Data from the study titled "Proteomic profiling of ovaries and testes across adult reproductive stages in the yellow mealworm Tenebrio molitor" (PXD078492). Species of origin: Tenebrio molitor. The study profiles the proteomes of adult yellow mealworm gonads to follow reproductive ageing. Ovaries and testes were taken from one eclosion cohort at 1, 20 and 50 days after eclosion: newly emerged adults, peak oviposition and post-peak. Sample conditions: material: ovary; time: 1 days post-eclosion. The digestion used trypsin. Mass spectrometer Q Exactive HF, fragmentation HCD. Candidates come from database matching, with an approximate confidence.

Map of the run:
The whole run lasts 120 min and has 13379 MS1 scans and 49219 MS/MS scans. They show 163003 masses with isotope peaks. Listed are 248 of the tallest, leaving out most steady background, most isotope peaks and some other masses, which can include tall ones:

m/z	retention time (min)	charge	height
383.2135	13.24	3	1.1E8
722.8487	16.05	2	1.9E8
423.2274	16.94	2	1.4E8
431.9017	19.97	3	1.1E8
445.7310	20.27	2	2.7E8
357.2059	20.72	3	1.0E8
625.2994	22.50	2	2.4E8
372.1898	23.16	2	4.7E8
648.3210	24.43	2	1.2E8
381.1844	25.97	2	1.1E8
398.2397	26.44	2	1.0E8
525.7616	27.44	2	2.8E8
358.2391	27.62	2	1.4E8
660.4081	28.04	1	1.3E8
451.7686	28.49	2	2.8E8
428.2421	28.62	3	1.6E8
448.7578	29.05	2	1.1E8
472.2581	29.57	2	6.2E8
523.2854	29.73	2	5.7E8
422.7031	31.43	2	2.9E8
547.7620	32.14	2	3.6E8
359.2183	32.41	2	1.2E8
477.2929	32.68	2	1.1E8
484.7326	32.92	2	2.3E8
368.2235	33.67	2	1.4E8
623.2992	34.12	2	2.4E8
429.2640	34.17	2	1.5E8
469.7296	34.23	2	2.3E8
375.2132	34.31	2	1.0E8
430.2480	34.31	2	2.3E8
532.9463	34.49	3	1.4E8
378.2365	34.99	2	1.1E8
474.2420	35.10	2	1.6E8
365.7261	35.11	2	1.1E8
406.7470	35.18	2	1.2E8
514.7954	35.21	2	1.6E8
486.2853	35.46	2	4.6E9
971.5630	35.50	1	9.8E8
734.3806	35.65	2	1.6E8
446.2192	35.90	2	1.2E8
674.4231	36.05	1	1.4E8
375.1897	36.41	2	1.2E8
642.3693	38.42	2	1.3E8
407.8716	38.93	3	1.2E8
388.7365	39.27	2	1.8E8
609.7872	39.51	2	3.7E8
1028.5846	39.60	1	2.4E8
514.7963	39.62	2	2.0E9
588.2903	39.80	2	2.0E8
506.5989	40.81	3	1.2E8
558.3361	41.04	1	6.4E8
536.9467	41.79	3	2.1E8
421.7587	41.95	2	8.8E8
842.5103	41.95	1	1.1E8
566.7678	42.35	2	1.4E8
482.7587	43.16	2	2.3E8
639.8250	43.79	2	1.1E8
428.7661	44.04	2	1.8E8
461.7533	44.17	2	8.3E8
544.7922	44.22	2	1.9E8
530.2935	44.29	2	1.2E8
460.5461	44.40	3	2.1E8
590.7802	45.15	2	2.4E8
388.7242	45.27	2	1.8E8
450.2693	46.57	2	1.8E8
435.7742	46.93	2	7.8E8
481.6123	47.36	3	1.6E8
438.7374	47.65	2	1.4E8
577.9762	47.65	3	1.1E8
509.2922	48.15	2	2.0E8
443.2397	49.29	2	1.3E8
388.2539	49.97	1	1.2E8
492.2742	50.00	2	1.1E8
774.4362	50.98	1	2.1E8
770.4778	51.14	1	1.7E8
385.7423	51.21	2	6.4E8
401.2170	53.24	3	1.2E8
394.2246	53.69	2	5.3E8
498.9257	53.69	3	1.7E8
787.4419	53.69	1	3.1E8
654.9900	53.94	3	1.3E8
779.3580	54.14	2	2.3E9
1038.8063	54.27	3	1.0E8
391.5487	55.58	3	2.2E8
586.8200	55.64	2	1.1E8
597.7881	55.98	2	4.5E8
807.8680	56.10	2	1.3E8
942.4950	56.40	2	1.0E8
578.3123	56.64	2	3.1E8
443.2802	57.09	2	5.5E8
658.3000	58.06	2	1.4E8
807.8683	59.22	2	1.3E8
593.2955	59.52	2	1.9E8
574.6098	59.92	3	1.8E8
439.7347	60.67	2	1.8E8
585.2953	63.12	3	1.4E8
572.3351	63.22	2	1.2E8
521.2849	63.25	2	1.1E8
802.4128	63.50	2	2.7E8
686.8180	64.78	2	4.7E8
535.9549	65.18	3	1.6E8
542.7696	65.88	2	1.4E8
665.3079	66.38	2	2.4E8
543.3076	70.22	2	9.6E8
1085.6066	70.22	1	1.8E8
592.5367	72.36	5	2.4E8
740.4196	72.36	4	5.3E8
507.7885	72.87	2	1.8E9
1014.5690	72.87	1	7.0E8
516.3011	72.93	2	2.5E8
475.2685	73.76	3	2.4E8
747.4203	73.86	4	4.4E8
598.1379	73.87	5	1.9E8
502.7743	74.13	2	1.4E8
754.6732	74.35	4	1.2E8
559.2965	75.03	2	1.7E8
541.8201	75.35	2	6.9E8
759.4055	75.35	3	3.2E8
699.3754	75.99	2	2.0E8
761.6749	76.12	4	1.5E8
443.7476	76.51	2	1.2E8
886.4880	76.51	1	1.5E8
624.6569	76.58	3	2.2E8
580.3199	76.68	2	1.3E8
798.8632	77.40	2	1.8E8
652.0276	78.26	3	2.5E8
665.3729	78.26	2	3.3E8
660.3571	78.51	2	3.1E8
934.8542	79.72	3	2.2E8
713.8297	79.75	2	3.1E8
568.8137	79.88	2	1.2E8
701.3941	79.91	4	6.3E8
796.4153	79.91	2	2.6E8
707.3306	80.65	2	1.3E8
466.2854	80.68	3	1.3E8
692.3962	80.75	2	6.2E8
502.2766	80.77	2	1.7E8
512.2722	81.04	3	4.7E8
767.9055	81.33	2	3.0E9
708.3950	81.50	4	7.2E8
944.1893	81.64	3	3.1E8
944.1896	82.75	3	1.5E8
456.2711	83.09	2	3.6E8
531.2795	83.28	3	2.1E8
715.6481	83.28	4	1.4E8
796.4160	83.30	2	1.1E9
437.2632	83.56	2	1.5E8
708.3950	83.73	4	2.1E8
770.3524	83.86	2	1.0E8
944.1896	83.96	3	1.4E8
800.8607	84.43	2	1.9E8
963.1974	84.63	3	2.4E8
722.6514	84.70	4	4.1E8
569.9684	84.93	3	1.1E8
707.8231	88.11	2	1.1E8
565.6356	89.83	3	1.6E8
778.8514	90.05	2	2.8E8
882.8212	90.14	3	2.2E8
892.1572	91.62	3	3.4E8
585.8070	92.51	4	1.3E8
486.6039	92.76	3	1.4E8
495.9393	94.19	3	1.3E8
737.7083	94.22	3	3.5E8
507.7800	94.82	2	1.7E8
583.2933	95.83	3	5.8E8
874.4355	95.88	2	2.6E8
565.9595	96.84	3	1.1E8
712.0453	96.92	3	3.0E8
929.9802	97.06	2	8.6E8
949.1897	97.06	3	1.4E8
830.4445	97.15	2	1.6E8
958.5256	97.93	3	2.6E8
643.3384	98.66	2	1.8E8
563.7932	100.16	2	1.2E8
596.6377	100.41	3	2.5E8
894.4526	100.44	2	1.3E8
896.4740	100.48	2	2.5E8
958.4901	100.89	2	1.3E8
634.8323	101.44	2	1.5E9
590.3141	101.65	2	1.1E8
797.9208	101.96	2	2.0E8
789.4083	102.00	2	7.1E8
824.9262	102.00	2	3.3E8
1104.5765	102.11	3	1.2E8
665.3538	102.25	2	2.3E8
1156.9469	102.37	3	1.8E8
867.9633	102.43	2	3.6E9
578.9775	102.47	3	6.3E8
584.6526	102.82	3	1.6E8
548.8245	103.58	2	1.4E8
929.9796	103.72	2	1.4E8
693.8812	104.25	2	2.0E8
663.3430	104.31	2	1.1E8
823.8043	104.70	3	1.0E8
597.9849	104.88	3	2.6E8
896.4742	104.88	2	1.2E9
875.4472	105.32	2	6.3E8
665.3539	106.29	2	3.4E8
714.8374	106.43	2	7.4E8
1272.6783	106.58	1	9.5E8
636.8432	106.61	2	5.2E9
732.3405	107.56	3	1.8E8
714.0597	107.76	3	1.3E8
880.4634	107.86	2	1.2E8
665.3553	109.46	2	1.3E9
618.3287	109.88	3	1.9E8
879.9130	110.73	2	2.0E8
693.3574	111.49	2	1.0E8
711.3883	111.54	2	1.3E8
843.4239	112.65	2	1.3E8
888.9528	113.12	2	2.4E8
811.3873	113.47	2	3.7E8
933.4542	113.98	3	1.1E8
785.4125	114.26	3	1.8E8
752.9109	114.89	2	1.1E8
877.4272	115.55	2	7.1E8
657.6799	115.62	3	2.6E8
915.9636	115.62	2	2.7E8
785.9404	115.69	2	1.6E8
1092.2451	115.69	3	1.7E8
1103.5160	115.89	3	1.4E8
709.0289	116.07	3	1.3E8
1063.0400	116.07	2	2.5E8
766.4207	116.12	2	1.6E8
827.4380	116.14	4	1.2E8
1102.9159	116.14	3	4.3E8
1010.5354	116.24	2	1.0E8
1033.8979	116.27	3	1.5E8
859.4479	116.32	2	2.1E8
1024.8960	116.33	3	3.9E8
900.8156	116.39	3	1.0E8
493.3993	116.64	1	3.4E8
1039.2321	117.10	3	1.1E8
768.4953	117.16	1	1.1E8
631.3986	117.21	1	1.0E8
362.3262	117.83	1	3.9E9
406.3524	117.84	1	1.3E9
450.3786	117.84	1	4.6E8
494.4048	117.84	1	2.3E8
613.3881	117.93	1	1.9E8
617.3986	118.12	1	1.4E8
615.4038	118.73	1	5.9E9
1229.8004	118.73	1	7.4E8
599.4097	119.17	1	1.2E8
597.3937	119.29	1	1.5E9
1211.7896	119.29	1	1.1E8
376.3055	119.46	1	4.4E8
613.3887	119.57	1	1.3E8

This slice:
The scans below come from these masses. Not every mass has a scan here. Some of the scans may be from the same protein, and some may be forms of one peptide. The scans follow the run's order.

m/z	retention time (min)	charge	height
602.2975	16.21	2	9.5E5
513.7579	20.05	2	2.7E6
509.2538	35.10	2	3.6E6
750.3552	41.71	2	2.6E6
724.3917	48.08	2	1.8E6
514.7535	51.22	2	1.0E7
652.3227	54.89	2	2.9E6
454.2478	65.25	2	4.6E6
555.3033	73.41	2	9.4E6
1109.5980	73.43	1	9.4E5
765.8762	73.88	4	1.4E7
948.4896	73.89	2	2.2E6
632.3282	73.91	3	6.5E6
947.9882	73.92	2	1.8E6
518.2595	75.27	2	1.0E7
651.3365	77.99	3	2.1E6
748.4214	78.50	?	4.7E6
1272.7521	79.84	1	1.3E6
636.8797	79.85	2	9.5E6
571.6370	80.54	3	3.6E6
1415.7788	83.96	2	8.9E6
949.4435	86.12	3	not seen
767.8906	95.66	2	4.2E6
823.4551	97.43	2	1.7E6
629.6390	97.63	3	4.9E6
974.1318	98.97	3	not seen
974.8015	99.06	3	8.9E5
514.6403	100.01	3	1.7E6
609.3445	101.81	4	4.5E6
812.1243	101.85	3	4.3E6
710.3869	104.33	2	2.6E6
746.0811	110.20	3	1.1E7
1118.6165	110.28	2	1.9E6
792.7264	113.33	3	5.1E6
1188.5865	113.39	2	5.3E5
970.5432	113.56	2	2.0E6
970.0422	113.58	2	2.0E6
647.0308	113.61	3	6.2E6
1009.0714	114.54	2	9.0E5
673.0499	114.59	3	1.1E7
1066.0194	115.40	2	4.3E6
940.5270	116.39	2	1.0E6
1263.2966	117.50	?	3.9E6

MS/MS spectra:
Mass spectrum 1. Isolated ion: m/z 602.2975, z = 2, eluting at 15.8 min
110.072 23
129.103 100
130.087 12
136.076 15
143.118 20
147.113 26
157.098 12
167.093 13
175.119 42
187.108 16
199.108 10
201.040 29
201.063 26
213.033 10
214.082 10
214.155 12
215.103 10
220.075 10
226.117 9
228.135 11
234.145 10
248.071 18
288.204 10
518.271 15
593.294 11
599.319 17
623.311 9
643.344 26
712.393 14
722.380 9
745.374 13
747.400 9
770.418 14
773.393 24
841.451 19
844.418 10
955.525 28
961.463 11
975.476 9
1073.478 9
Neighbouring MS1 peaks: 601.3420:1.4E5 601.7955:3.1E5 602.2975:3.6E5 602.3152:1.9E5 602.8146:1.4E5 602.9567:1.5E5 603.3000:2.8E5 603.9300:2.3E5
Peak assignments:
mz,ion
110.072,imm H
129.103,y1-H2O
130.087,y1-NH3
147.113,y1
220.075,a2
234.145,y2
248.071,b2
599.319,y5
712.393,y6
955.525,y9
ID: SC(+57.02)GSVIHEVSK selected as M+1 (confidence 99%)

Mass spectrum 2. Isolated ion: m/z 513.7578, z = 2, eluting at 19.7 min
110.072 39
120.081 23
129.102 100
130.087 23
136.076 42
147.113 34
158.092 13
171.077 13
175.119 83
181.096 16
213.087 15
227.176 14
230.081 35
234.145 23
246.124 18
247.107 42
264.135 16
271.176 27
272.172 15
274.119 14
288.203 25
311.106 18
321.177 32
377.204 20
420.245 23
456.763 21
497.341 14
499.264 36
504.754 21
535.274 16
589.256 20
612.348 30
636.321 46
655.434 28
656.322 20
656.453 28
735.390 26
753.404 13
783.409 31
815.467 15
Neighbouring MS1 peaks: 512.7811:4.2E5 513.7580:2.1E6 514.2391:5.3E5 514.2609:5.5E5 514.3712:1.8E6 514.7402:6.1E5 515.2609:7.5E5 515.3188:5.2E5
Peak assignments:
mz,ion
129.102,y1-H2O
130.087,y1-NH3
136.076,imm Y
147.113,y1
234.145,y2
264.135,a2
274.119,b2-H2O
321.177,y3
420.245,y4
504.754,precursor-H2O++
535.274,y5
589.256,b5-H2O
636.321,y6
735.390,y7
ID: QYVTDVSSK (confidence 99%)

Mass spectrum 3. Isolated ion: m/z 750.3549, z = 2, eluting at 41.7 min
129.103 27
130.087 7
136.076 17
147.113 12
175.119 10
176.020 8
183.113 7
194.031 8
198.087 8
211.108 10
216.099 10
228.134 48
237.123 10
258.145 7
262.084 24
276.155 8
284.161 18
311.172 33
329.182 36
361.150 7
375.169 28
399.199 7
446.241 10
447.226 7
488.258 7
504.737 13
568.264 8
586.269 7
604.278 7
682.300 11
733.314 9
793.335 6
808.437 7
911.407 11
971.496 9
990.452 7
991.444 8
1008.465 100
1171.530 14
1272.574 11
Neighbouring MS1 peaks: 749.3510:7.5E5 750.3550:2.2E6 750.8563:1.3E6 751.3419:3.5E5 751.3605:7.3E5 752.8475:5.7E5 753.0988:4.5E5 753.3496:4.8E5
Peak assignments:
mz,ion
129.103,y1-H2O
130.087,y1-NH3
136.076,imm Y
147.113,y1
198.087,internal-NT-H2O
211.108,b2-NH3
216.099,internal-NT
228.134,b2
258.145,y2-H2O
276.155,y2
311.172,b3-H2O
329.182,b3
504.737,y8++
568.264,y4
586.269,y9++
604.278,internal-PTQNY
682.300,y5
733.314,internal-PTQNYE
793.335,y6-NH3
911.407,y7
990.452,y8-H2O
991.444,y8-NH3
1008.465,y8
1171.530,y9
1272.574,y10
ID: INTYPTQNYEEK (confidence 99%)

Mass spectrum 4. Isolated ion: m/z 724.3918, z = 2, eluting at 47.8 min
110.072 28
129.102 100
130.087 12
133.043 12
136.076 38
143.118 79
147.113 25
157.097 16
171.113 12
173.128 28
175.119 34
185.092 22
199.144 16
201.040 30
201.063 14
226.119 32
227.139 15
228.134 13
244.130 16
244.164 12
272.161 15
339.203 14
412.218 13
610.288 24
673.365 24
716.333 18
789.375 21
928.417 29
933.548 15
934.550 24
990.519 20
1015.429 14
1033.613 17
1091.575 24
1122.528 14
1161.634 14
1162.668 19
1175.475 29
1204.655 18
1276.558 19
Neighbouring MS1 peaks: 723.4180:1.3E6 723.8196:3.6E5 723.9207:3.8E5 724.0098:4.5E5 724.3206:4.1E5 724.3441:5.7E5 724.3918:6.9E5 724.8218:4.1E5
Peak assignments: no assignments
ID: unassigned

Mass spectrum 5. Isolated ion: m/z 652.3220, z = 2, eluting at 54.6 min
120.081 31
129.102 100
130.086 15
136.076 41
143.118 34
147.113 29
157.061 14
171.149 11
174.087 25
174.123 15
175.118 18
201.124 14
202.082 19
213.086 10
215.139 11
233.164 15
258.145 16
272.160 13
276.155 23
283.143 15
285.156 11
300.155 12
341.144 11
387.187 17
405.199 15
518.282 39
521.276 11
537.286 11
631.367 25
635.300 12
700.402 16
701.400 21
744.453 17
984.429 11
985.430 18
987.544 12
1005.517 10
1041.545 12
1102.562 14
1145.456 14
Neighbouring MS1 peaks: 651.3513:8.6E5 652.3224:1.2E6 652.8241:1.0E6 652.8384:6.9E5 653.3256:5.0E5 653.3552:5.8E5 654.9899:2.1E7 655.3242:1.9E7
Peak assignments:
mz,ion
129.102,y1-H2O
130.086,y1-NH3
147.113,y1
174.087,a2
202.082,b2
258.145,y2-H2O
276.155,y2
387.187,y3-H2O
405.199,y3
518.282,y4
631.367,y5
744.453,y6
987.544,y8
1102.562,y9
ID: NSDDQLILEEK (confidence 99%)

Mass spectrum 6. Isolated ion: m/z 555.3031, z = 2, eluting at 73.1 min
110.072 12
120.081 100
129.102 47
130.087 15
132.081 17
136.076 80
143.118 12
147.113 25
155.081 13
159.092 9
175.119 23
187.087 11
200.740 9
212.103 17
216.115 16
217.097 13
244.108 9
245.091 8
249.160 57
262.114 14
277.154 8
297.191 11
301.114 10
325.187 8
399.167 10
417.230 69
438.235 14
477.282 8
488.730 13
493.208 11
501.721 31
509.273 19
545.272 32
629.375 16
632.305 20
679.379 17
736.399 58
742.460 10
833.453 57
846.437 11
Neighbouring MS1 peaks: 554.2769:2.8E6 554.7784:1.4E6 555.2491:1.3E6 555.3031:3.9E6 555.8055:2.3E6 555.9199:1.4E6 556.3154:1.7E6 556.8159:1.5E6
Peak assignments:
mz,ion
120.081,imm F
129.102,y1-H2O
130.087,y1-NH3
136.076,imm Y
147.113,y1
155.081,internal-PG
212.103,internal-PGG
249.160,a2
277.154,b2
325.187,internal-LPGG
417.230,y9++
438.235,y4
509.273,y5
679.379,y7
736.399,y8
833.453,y9
ID: YLPGGIASGFK (confidence 99%)

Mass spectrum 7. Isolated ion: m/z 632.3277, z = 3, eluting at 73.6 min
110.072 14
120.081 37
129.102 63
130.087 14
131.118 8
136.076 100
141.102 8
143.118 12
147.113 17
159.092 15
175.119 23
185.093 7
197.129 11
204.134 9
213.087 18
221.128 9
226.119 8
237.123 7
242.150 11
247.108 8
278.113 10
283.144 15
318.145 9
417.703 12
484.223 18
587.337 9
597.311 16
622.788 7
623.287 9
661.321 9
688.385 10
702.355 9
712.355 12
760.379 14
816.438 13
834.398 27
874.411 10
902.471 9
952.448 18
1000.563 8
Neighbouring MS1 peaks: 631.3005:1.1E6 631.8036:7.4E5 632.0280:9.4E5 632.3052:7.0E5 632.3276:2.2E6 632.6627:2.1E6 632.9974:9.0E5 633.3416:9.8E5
Peak assignments:
mz,ion
120.081,imm F
129.102,y1-H2O
130.087,y1-NH3
136.076,imm Y
147.113,y1
204.134,y2
242.150,b2
417.703,y7++
834.398,y7
ID: IQNFKPVAYPQEEFGK (confidence 90%)

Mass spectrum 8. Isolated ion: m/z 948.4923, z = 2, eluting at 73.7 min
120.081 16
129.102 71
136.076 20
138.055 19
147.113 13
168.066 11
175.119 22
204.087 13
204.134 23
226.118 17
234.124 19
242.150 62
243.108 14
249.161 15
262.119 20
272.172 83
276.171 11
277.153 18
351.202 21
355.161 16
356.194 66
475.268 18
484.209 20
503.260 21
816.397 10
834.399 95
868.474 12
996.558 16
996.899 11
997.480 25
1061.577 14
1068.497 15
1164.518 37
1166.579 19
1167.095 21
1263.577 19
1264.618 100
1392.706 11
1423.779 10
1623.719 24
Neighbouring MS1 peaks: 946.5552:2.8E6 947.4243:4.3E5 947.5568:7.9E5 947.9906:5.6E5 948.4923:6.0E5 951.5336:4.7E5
Peak assignments:
mz,ion
120.081,imm F
129.102,y1-H2O
136.076,imm Y
147.113,y1
204.134,y2
226.118,internal-PQ
234.124,internal-NF-CO
242.150,b2
243.108,internal-QN
262.119,internal-NF
276.171,internal-FK
351.202,y3
355.161,internal-PQE
356.194,b3
475.268,a4
503.260,b4
834.399,y7
1061.577,b9
1068.497,y9
1264.618,y11
1392.706,y12
ID: IQNFKPVAYPQEEFGK selected as M+1 (confidence 99%)

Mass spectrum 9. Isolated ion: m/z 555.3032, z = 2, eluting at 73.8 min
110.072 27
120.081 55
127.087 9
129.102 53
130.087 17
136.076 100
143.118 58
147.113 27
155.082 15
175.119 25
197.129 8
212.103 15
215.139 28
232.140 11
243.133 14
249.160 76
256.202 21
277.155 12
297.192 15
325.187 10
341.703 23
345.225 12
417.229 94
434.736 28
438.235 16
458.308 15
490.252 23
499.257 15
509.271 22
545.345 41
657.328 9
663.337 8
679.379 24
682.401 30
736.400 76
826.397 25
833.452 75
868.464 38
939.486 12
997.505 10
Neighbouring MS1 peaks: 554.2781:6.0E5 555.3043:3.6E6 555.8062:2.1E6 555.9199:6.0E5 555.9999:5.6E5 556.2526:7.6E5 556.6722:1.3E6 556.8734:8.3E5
Same precursor as scan 6. Shared peaks include that scan's b2, y1, y4, y5, y7, y8, y9 and y9++.
Peak assignments:
mz,ion
120.081,imm F
127.087,internal-PG-CO
129.102,y1-H2O
130.087,y1-NH3
136.076,imm Y
147.113,y1
155.082,internal-PG
212.103,internal-PGG
249.160,a2
277.155,b2
325.187,internal-LPGG
417.229,y9++
438.235,y4
509.271,y5
679.379,y7
736.400,y8
833.452,y9
ID: YLPGGIASGFK (confidence 99%)

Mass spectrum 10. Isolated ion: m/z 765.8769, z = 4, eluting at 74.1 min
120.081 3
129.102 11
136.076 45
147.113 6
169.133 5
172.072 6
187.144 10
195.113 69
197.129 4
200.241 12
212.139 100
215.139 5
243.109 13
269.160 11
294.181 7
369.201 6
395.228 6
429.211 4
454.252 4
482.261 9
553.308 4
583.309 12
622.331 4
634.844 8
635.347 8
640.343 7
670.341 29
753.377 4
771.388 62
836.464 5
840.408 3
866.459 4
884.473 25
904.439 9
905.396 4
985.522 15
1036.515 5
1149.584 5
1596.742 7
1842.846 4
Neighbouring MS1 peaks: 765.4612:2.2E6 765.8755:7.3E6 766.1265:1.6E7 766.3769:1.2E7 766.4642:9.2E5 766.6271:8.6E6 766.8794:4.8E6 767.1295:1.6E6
Peak assignments: no assignments
ID: unidentified

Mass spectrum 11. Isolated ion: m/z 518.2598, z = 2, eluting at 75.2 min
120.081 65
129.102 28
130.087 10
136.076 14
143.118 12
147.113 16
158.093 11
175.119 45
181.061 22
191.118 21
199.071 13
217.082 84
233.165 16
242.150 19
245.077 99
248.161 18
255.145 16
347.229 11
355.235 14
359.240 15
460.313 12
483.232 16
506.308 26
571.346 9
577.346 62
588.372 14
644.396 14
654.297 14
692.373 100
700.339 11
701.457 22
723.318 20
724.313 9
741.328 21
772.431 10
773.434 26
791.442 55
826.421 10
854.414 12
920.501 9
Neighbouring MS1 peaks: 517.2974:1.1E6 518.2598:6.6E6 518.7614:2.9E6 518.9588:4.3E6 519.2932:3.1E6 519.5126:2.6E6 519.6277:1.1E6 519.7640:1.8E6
Peak assignments:
mz,ion
158.093,y1-NH3
175.119,y1
217.082,a2
245.077,b2
692.373,y5
773.434,y6-H2O
791.442,y6
920.501,y7
ID: DEVKEM(+15.99)IR (confidence 60%)
Apparently also in the isolation window: NRPDNGSLLQLVTK (3+, m/z 518.96): y1 147.113, y2 248.161, y3 347.229, y4 460.313, b4 483.232, y5 588.372, b6 654.297, y6 701.457, b7 741.328, b8 854.414

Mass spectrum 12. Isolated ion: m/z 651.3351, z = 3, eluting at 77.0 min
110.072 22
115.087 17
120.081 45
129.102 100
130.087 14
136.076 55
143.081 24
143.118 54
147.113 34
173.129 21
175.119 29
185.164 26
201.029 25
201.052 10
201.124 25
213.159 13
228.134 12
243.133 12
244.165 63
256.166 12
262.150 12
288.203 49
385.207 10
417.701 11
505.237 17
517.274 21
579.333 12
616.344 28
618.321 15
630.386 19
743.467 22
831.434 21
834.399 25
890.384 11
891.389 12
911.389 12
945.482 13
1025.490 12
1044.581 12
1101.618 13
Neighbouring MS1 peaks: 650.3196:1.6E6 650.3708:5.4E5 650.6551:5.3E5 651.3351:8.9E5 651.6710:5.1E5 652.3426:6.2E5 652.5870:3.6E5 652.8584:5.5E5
Peak assignments:
mz,ion
120.081,imm F
129.102,y1-H2O
130.087,y1-NH3
136.076,imm Y
143.118,a1
147.113,y1
417.701,y7++
834.399,y7
ID: (+57.02)-IQNFKPVAYPQEEFGK (confidence 40%)

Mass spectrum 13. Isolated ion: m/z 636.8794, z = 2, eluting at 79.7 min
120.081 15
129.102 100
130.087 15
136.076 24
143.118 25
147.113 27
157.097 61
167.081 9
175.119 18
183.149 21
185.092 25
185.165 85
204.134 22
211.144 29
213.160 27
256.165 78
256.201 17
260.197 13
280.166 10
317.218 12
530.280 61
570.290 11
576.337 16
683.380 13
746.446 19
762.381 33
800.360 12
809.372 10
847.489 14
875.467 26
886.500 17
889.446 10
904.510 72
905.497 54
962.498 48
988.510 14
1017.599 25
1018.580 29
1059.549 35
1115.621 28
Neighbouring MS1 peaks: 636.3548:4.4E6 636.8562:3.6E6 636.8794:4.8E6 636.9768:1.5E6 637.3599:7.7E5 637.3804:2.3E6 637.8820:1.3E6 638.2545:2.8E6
Peak assignments:
mz,ion
129.102,a2
130.087,y1-NH3
147.113,y1
157.097,b2
185.165,internal-VI-CO
204.134,y2
213.160,internal-VI
256.165,b3
317.218,y3
576.337,y6
746.446,y8
847.489,y9
886.500,y10-H2O
904.510,y10
1017.599,y11
ID: GVVIGTGLSTAIGK (confidence 99%)

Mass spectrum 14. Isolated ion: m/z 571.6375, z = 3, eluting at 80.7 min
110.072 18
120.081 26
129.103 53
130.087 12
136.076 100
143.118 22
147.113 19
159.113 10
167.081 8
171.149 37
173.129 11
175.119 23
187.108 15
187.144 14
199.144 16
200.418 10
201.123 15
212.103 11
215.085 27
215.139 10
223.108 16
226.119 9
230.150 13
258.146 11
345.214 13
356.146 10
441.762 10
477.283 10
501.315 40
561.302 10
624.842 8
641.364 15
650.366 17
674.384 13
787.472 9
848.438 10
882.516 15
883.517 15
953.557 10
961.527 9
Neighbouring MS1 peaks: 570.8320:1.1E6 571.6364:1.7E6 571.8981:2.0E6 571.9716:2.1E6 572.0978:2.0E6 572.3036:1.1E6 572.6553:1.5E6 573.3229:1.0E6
Peak assignments:
mz,ion
129.103,y1-H2O
130.087,y1-NH3
136.076,imm Y
147.113,y1
223.108,a2
258.146,y2-H2O
624.842,y11++
848.438,y7
961.527,y8
ID: YSTLSSIIKDTEVEK (confidence 90%)

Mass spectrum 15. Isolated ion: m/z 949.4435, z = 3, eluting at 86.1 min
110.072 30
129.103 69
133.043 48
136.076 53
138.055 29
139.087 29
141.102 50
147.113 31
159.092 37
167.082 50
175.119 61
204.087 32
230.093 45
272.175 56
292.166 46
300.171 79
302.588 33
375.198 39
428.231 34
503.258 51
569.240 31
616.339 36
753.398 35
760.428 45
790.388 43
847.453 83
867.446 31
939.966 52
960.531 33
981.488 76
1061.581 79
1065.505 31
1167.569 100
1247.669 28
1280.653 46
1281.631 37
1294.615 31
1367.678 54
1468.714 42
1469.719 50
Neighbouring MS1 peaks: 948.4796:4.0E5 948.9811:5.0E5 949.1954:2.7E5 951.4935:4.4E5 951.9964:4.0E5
Peak assignments: no assignments
ID: no confident match
Some peaks fit a peptide that may have been co-isolated: LWQTSLWNNHIQAER (2+, m/z 948.48): y1 175.119, b2 300.171, y3 375.198, b3 428.231, y4 503.258, y5 616.339, y6 753.398, y7 867.446, y8 981.488, y9 1167.569, y10 1280.653, y11 1367.678

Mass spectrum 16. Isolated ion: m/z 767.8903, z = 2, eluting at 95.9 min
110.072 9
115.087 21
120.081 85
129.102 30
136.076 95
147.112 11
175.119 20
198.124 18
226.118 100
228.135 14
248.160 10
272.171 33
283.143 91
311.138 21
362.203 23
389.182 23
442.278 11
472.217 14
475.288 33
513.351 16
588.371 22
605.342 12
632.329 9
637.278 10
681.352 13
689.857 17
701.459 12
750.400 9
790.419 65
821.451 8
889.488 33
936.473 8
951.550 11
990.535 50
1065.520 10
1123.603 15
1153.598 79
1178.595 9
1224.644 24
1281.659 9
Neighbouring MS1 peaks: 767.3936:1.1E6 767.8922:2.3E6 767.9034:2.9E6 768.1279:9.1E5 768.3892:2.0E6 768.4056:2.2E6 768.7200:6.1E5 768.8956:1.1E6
Peak assignments:
mz,ion
120.081,imm F
129.102,y1-H2O
136.076,imm Y
147.112,y1
228.135,internal-LN
248.160,y2
283.143,a2
311.138,b2
362.203,y3
475.288,y4
588.371,y5
701.459,y6
951.550,y8
1123.603,y10
1224.644,y11
ID: FYTGDSYIILNTK (confidence 99%)
Apparently also in the isolation window: GVPQYTVGQYGIPR (2+, m/z 767.91): y1 175.119, y2 272.171, y4 442.278, y5 605.342, y7 790.419, y8 889.488, y9 990.535, y10 1153.598, y11 1281.659

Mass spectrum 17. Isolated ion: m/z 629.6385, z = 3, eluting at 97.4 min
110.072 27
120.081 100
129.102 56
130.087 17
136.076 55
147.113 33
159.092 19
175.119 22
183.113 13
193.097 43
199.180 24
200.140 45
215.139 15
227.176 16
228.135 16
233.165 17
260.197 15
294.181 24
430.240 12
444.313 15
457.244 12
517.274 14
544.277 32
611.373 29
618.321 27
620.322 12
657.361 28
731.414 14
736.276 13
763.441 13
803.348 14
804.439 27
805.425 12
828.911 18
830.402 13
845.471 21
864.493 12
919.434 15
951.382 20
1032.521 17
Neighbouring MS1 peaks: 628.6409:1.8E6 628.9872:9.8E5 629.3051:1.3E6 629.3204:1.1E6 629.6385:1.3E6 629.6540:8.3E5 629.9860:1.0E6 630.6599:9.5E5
Peak assignments:
mz,ion
110.072,imm H
120.081,imm F
129.102,y1-H2O
130.087,y1-NH3
136.076,imm Y
147.113,y1
294.181,y2
457.244,y3
544.277,y4
657.361,y5
951.382,b8-H2O
ID: ETQEHESQLFLSYFK selected as M+1 (confidence 90%)

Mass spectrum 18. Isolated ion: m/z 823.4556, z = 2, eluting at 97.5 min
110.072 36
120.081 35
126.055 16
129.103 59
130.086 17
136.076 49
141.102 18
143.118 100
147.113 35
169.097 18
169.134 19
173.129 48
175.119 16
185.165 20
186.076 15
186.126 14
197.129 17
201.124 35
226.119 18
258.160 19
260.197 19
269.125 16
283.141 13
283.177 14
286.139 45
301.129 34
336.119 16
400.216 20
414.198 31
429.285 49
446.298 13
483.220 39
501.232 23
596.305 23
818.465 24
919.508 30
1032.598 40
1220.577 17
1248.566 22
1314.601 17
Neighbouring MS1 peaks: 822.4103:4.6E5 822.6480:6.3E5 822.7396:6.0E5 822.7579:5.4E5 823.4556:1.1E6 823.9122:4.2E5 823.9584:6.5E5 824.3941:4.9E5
Peak assignments:
mz,ion
129.103,y1-H2O
130.086,y1-NH3
143.118,a1
147.113,y1
260.197,y2
286.139,b2
414.198,b3
446.298,y4
483.220,b4-H2O
501.232,b4
596.305,b5-H2O
818.465,y8
919.508,y9
1032.598,y10
ID: (+57.02)-IDQSILTGESVSVIK (confidence 65%); ID(+57.02)QSILTGESVSVIK (confidence 5%)
The doubt is over which residue is modified.

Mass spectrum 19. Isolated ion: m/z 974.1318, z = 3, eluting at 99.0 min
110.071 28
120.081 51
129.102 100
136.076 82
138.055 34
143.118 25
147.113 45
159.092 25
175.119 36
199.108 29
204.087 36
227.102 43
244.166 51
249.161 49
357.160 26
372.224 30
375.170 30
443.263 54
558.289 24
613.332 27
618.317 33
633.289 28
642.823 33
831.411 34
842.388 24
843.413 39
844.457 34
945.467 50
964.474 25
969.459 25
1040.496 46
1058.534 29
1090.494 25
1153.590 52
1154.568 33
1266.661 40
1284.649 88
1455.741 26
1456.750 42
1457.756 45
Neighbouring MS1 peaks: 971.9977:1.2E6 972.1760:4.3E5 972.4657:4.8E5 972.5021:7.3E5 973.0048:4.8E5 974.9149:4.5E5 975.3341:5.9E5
Peak assignments:
mz,ion
129.102,y1-H2O
136.076,imm Y
147.113,y1
249.161,a2
443.263,y5
558.289,y6
613.332,b6-H2O
633.289,internal-PASVYD
642.823,y13++
831.411,y9
945.467,y10
1058.534,y11
1284.649,y13
ID: YLPASVYDDQIQNEPEINSSVDGPAAK (confidence 90%)

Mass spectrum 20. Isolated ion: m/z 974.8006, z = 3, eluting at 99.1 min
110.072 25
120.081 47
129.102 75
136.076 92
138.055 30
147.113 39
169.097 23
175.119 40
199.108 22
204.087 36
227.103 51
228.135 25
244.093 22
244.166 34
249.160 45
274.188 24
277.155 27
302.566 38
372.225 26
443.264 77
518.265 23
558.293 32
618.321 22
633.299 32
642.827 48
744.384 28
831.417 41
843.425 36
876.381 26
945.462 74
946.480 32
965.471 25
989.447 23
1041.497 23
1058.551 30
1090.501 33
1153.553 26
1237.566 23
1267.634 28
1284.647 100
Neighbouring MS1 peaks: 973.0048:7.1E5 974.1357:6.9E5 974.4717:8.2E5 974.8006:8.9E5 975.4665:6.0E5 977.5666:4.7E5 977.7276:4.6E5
Peak assignments:
mz,ion
129.102,y1-H2O
136.076,imm Y
147.113,y1
169.097,internal-PA
199.108,internal-EP-CO
227.103,internal-EP
228.135,internal-IN
244.093,internal-DQ
249.160,a2
277.155,b2
443.264,y5
518.265,internal-PASVY
558.293,y6
642.827,y13++
744.384,y8
831.417,y9
945.462,y10
1058.551,y11
1267.634,y13-NH3
1284.647,y13
ID: YLPASVYDDQIQNEPEINSSVDGPAAK selected as M+2 (confidence 85%)

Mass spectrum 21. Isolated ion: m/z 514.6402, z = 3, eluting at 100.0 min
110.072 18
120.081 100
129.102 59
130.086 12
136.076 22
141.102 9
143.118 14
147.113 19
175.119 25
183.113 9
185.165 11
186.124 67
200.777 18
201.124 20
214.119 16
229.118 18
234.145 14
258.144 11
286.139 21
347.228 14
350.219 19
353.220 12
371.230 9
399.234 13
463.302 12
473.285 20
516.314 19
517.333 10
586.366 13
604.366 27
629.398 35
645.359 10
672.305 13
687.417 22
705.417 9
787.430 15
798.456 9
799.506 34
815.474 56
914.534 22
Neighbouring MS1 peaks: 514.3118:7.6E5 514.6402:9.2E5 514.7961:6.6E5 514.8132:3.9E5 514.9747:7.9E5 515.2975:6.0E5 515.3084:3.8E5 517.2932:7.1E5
Peak assignments:
mz,ion
110.072,imm H
120.081,imm F
129.102,y1-H2O
130.086,y1-NH3
147.113,y1
185.165,a2
234.145,y2
258.144,internal-SGI
347.228,y3
350.219,b3
371.230,internal-SGIL
463.302,b4
517.333,y5
604.366,y6
705.417,y7
ID: IVHLINFTSGILSK (confidence 99%)

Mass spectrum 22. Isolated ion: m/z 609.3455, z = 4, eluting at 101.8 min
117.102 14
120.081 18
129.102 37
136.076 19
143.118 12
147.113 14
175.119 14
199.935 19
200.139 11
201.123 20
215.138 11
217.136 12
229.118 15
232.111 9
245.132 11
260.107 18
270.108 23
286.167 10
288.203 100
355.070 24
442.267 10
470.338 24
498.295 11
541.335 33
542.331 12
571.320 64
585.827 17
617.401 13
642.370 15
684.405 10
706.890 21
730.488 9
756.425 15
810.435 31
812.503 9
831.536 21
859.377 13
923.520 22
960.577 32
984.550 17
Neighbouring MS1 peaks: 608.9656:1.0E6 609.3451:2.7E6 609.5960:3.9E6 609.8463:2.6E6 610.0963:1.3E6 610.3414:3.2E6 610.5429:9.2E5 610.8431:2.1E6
Peak assignments:
mz,ion
175.119,y1
200.139,b2
201.123,internal-IS
229.118,internal-DI
270.108,internal-PGD
286.167,y5++
288.203,y2
442.267,b4
541.335,b5
571.320,y5
585.827,y11++
642.370,y12++
684.405,y6
706.890,y13++
756.425,y14++
810.435,b8
812.503,y7
923.520,b9
984.550,y9
ID: AKEIVPGDIVEISVGDKIPADIR (confidence 99%)
Apparently also in the isolation window: VC(+57.02)ETLFPILK (2+, m/z 610.34): y1 147.113, b2 260.107, y4 470.338, y5 617.401, y6 730.488, y7 831.536, y8 960.577

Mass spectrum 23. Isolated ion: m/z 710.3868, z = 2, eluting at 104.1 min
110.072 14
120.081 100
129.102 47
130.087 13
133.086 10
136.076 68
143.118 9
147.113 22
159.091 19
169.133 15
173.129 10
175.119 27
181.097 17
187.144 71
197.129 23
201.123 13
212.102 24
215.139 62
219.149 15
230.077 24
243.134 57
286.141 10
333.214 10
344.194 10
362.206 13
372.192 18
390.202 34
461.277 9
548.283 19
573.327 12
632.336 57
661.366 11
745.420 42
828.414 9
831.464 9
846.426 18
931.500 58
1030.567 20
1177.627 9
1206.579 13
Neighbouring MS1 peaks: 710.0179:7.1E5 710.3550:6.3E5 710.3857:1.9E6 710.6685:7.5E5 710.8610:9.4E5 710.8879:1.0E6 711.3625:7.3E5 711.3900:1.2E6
Peak assignments:
mz,ion
120.081,imm F
129.102,y1-H2O
130.087,y1-NH3
147.113,y1
159.091,imm W
215.139,a2
243.134,b2
333.214,y3
362.206,a3
372.192,b3-H2O
390.202,b3
461.277,y5
632.336,y7
745.420,y8
931.500,y9
1030.567,y10
1177.627,y11
ID: ELFVWIGNGASVK (confidence 99%)

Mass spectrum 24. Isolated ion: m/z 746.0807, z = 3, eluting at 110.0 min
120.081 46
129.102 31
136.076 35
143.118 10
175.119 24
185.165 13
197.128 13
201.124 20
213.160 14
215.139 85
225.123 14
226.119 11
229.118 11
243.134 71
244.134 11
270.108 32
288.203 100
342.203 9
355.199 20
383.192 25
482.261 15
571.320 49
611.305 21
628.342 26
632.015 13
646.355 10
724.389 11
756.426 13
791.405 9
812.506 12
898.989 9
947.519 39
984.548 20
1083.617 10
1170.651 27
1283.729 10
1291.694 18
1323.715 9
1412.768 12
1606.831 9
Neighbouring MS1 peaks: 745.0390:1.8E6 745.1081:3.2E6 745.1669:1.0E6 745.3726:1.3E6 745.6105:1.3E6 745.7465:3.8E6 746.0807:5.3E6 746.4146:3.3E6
Peak assignments:
mz,ion
175.119,y1
185.165,internal-IV-CO
197.128,internal-VP
201.124,internal-IS
213.160,internal-IV
215.139,a2
225.123,b2-H2O
229.118,internal-DI
243.134,b2
270.108,internal-PGD
288.203,y2
342.203,b3
383.192,internal-PGDI
482.261,internal-PGDIV
571.320,y5
611.305,b6
632.015,y18+++
724.389,b7
756.426,y14++
812.506,y7
898.989,y17++
947.519,y18++
984.548,y9
1083.617,y10
1170.651,y11
1283.729,y12
1412.768,y13
ID: EIVPGDIVEISVGDKIPADIR selected as M+1 (confidence 99%)

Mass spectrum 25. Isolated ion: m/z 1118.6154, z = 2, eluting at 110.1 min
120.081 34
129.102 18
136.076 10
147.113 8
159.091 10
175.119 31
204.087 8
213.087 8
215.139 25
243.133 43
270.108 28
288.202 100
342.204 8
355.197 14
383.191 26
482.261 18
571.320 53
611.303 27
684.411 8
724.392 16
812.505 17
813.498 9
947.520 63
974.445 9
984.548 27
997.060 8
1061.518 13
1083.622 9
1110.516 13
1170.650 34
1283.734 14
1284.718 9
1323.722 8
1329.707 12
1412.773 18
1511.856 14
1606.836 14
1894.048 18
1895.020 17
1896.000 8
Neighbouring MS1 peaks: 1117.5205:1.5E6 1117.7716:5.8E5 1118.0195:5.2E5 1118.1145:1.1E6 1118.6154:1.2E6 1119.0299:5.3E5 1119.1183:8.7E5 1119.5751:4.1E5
Peak assignments:
mz,ion
175.119,y1
215.139,a2
243.133,b2
270.108,internal-PGD
288.202,y2
342.204,b3
383.191,internal-PGDI
482.261,internal-PGDIV
571.320,y5
611.303,b6
684.411,y6
724.392,b7
812.505,y7
947.520,y18++
984.548,y9
997.060,y19++
1083.622,y10
1170.650,y11
1283.734,y12
1412.773,y13
1511.856,y14
1894.048,y18
ID: EIVPGDIVEISVGDKIPADIR selected as M+1 (confidence 99%)

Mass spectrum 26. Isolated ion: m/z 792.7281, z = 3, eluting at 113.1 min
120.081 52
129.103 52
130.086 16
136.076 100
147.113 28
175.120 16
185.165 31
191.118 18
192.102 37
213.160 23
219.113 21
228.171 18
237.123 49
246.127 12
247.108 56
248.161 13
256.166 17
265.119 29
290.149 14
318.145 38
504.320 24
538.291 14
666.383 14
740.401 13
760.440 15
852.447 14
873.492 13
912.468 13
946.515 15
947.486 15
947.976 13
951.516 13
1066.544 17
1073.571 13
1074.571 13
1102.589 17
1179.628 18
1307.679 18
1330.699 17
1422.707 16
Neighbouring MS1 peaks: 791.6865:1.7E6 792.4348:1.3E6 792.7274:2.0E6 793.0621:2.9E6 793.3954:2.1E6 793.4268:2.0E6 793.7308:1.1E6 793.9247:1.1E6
Peak assignments:
mz,ion
120.081,imm F
129.103,y1-H2O
130.086,y1-NH3
136.076,imm Y
147.113,y1
191.118,internal-AF-CO
219.113,internal-AF
237.123,a2
247.108,b2-H2O
265.119,b2
290.149,internal-AFA
318.145,b3-H2O
538.291,y4
666.383,y5
852.447,y7
947.486,y18++
951.516,y8
1066.544,y9
1179.628,y10
1307.679,y12
1422.707,y13
ID: YTAFAADTLDGALDVADKYVEK (confidence 99%)

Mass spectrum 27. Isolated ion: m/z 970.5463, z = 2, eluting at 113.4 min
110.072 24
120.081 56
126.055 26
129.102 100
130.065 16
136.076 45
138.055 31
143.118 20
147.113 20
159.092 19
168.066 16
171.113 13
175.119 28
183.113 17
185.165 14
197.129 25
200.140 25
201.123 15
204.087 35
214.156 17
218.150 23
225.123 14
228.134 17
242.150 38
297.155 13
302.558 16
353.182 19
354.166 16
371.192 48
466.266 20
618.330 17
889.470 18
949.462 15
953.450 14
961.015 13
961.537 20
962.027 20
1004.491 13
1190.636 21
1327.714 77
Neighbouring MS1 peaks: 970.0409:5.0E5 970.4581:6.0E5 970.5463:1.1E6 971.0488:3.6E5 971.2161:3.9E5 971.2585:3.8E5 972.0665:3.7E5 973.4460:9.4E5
Peak assignments:
mz,ion
129.102,y1-H2O
147.113,y1
200.140,y2-H2O
201.123,y2-NH3
214.156,a2
218.150,y2
225.123,b2-NH3
242.150,b2
353.182,b3-H2O
354.166,b3-NH3
371.192,b3
466.266,b4-H2O
889.470,y8
961.537,precursor-NH3++
1004.491,y9
1327.714,y12
ID: QLELKPLLDTINDLDAK selected as M+1 (confidence 90%)

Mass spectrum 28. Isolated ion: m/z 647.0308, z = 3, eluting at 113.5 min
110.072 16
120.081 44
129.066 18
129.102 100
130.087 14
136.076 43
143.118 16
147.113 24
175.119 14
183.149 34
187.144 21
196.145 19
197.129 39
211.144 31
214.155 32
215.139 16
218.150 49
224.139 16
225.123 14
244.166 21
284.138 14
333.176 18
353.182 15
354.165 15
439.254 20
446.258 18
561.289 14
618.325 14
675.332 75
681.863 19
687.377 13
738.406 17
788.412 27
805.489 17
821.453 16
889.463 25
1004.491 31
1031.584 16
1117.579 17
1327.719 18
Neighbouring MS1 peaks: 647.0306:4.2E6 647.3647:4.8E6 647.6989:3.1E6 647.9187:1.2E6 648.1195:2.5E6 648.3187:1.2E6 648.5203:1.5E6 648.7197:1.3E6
Peak assignments:
mz,ion
129.102,y1-H2O
130.087,y1-NH3
147.113,y1
183.149,internal-PL-CO
187.144,internal-TI-CO
197.129,internal-TI-H2O
211.144,internal-PL
214.155,a2
215.139,internal-TI
218.150,y2
224.139,b2-H2O
225.123,b2-NH3
333.176,y3
353.182,b3-H2O
354.165,b3-NH3
439.254,internal-PLLD
446.258,y4
561.289,y5
675.332,y6
738.406,b13-H2O++
788.412,y7
805.489,b7-NH3
889.463,y8
1004.491,y9
1117.579,y10
1327.719,y12
ID: QLELKPLLDTINDLDAK (confidence 99%)

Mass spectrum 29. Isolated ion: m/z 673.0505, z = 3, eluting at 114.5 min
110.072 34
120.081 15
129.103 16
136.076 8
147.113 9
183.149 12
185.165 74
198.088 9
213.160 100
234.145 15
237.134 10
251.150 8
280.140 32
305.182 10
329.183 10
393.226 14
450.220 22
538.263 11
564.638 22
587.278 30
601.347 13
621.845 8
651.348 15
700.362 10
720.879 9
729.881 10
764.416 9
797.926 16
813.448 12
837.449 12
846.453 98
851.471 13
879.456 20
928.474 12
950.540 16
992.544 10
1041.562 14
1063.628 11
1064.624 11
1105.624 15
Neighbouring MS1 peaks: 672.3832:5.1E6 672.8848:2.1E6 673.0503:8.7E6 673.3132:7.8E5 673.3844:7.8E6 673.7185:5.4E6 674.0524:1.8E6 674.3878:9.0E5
Peak assignments:
mz,ion
110.072,imm H
129.103,y1-H2O
147.113,y1
185.165,a2
213.160,b2
234.145,y2
251.150,internal-IH
450.220,y4
538.263,internal-PPTQN
564.638,y15+++
587.278,y5
651.348,internal-PPTQNI
700.362,y6
797.926,y14++
813.448,y7
837.449,y15-H2O++
846.453,y15++
928.474,y8
950.540,y17-H2O++
1041.562,y9
ID: VLLPPTQNILDLIHSESK (confidence 99%)

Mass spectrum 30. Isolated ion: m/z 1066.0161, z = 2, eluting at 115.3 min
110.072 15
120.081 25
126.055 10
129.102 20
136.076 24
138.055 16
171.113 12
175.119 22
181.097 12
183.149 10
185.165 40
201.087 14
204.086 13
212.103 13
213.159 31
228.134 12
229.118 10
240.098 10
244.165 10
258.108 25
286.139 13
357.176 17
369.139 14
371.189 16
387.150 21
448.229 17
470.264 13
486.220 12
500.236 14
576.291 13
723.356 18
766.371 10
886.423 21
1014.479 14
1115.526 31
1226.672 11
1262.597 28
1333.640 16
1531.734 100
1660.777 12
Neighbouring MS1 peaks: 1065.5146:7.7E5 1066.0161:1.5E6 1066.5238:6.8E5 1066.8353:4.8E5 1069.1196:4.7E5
Peak assignments:
mz,ion
120.081,imm F
136.076,imm Y
175.119,y1
185.165,a2
201.087,internal-AE
213.159,b2
229.118,internal-VE
240.098,internal-EGA-H2O
258.108,internal-EGA
286.139,internal-VEG
357.176,internal-VEGA
387.150,internal-EGAE
448.229,y3
470.264,b5
576.291,y4
723.356,y5
766.371,y12++
886.423,y6
1014.479,y7
1115.526,y8
1262.597,y9
1333.640,y10
1531.734,y12
1660.777,y13
ID: IVEGAEPTAFTQYFQSWR selected as M+1 (confidence 99%)

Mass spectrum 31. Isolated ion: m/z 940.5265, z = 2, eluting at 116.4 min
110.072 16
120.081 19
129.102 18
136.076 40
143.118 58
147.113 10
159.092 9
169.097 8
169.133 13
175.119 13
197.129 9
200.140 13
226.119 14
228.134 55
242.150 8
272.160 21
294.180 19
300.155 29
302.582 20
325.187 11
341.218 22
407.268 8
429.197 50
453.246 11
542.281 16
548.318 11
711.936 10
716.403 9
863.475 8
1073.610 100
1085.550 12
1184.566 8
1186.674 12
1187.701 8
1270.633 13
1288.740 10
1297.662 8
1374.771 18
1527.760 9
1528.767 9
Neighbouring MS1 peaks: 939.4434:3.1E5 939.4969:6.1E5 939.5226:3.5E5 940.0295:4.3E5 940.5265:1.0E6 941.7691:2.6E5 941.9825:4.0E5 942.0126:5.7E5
Peak assignments:
mz,ion
120.081,imm F
136.076,imm Y
175.119,y1
200.140,a2
228.134,b2
341.218,b3
716.403,y6
863.475,y7
1073.610,y9
1374.771,y12
ID: LNLYSTLPLFTNVINR selected as M+2 (confidence 90%)

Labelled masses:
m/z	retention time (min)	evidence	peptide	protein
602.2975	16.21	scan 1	SC(+57.02)GSVIHEVSK selected as M+1	FAS1 domain-containing protein (A0A8J6LCP7)
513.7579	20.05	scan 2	QYVTDVSSK	Uncharacterized protein (A0A8J6HAQ1)
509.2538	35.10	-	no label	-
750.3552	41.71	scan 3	INTYPTQNYEEK	FAS1 domain-containing protein (A0A8J6LCP7)
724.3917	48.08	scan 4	no label	-
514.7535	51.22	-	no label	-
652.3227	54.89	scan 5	NSDDQLILEEK	FAS1 domain-containing protein (A0A8J6LCP7)
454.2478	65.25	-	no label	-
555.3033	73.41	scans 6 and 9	YLPGGIASGFK	Uncharacterized protein (A0A8J6HLK9)
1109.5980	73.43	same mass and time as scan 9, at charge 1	YLPGGIASGFK	Uncharacterized protein (A0A8J6HLK9)
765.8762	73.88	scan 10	no label	-
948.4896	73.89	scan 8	IQNFKPVAYPQEEFGK selected as M+1	Uncharacterized protein (A0A8J6HLK9)
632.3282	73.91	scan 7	IQNFKPVAYPQEEFGK	Uncharacterized protein (A0A8J6HLK9)
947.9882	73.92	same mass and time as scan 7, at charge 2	IQNFKPVAYPQEEFGK	Uncharacterized protein (A0A8J6HLK9)
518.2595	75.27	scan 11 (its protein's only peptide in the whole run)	DEVKEM(+15.99)IR (uncertain)	PDZ domain-containing protein (A0A8J6HEP7), if the peptide is right (rests on one peptide)
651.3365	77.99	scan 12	(+57.02)-IQNFKPVAYPQEEFGK (only a guess)	Uncharacterized protein (A0A8J6HLK9), if the peptide is right
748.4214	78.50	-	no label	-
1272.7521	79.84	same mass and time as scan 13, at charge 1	GVVIGTGLSTAIGK	P-type Ca(2+) transporter (A0A8J6HKA9)
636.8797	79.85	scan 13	GVVIGTGLSTAIGK	P-type Ca(2+) transporter (A0A8J6HKA9)
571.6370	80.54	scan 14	YSTLSSIIKDTEVEK	FAS1 domain-containing protein (A0A8J6LCP7)
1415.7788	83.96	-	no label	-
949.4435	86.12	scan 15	no label	-
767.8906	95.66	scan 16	FYTGDSYIILNTK	Uncharacterized protein (A0A8J6HLK9)
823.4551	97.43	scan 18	(+57.02)-IDQSILTGESVSVIK (uncertain)	P-type Ca(2+) transporter (A0A8J6HKA9), if the peptide is right
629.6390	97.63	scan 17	ETQEHESQLFLSYFK selected as M+1	Uncharacterized protein (A0A8J6HLK9)
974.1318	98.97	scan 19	YLPASVYDDQIQNEPEINSSVDGPAAK	Uncharacterized protein (A0A8J6HAQ1)
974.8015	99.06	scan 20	YLPASVYDDQIQNEPEINSSVDGPAAK selected as M+2	Uncharacterized protein (A0A8J6HAQ1)
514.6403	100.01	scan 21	IVHLINFTSGILSK	Uncharacterized protein (A0A8J6HAQ1)
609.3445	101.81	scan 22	AKEIVPGDIVEISVGDKIPADIR	P-type Ca(2+) transporter (A0A8J6HKA9)
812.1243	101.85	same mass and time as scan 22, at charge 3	AKEIVPGDIVEISVGDKIPADIR	P-type Ca(2+) transporter (A0A8J6HKA9)
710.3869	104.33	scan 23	ELFVWIGNGASVK	Uncharacterized protein (A0A8J6HLK9)
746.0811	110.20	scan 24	EIVPGDIVEISVGDKIPADIR selected as M+1	P-type Ca(2+) transporter (A0A8J6HKA9)
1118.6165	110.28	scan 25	EIVPGDIVEISVGDKIPADIR selected as M+1	P-type Ca(2+) transporter (A0A8J6HKA9)
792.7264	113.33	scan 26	YTAFAADTLDGALDVADKYVEK	Uncharacterized protein (A0A8J6HAQ1)
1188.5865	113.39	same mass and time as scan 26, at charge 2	YTAFAADTLDGALDVADKYVEK	Uncharacterized protein (A0A8J6HAQ1)
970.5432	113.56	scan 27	QLELKPLLDTINDLDAK selected as M+1	FAS1 domain-containing protein (A0A8J6LCP7)
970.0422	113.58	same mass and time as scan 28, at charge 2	QLELKPLLDTINDLDAK	FAS1 domain-containing protein (A0A8J6LCP7)
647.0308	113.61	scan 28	QLELKPLLDTINDLDAK	FAS1 domain-containing protein (A0A8J6LCP7)
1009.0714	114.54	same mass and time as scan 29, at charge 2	VLLPPTQNILDLIHSESK	FAS1 domain-containing protein (A0A8J6LCP7)
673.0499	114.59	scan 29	VLLPPTQNILDLIHSESK	FAS1 domain-containing protein (A0A8J6LCP7)
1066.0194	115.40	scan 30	IVEGAEPTAFTQYFQSWR selected as M+1	Uncharacterized protein (A0A8J6HLK9)
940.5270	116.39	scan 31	LNLYSTLPLFTNVINR selected as M+2	FAS1 domain-containing protein (A0A8J6LCP7)
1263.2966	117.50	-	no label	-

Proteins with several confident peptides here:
- Scans 1, 3, 5, 14, 27, 28, 29 and 31: 7 peptides of FAS1 domain-containing protein (GEV33_005403, A0A8J6LCP7). These scans cover residues 55-71, 161-172, 304-314, 439-454 and 469-512 of its 615 residues.
- Scans 2, 19, 20, 21 and 26: 4 peptides of Uncharacterized protein (GEV33_011955, A0A8J6HAQ1). These scans cover residues 21-29, 53-101 and 196-209 of its 315 residues.
- Scans 6, 7, 8, 9, 16, 17, 23 and 30: 6 peptides of Uncharacterized protein (GEV33_005879, A0A8J6HLK9). These scans cover residues 19-47, 94-108, 113-123, 330-347 and 410-422 of its 1128 residues. Scan 12 may belong here too.
- Scans 13, 22, 24 and 25: 3 peptides of P-type Ca(2+) transporter (GEV33_006552, A0A8J6HKA9). These scans cover residues 17-39 and 96-109 of its 236 residues. Scan 18 may belong here too.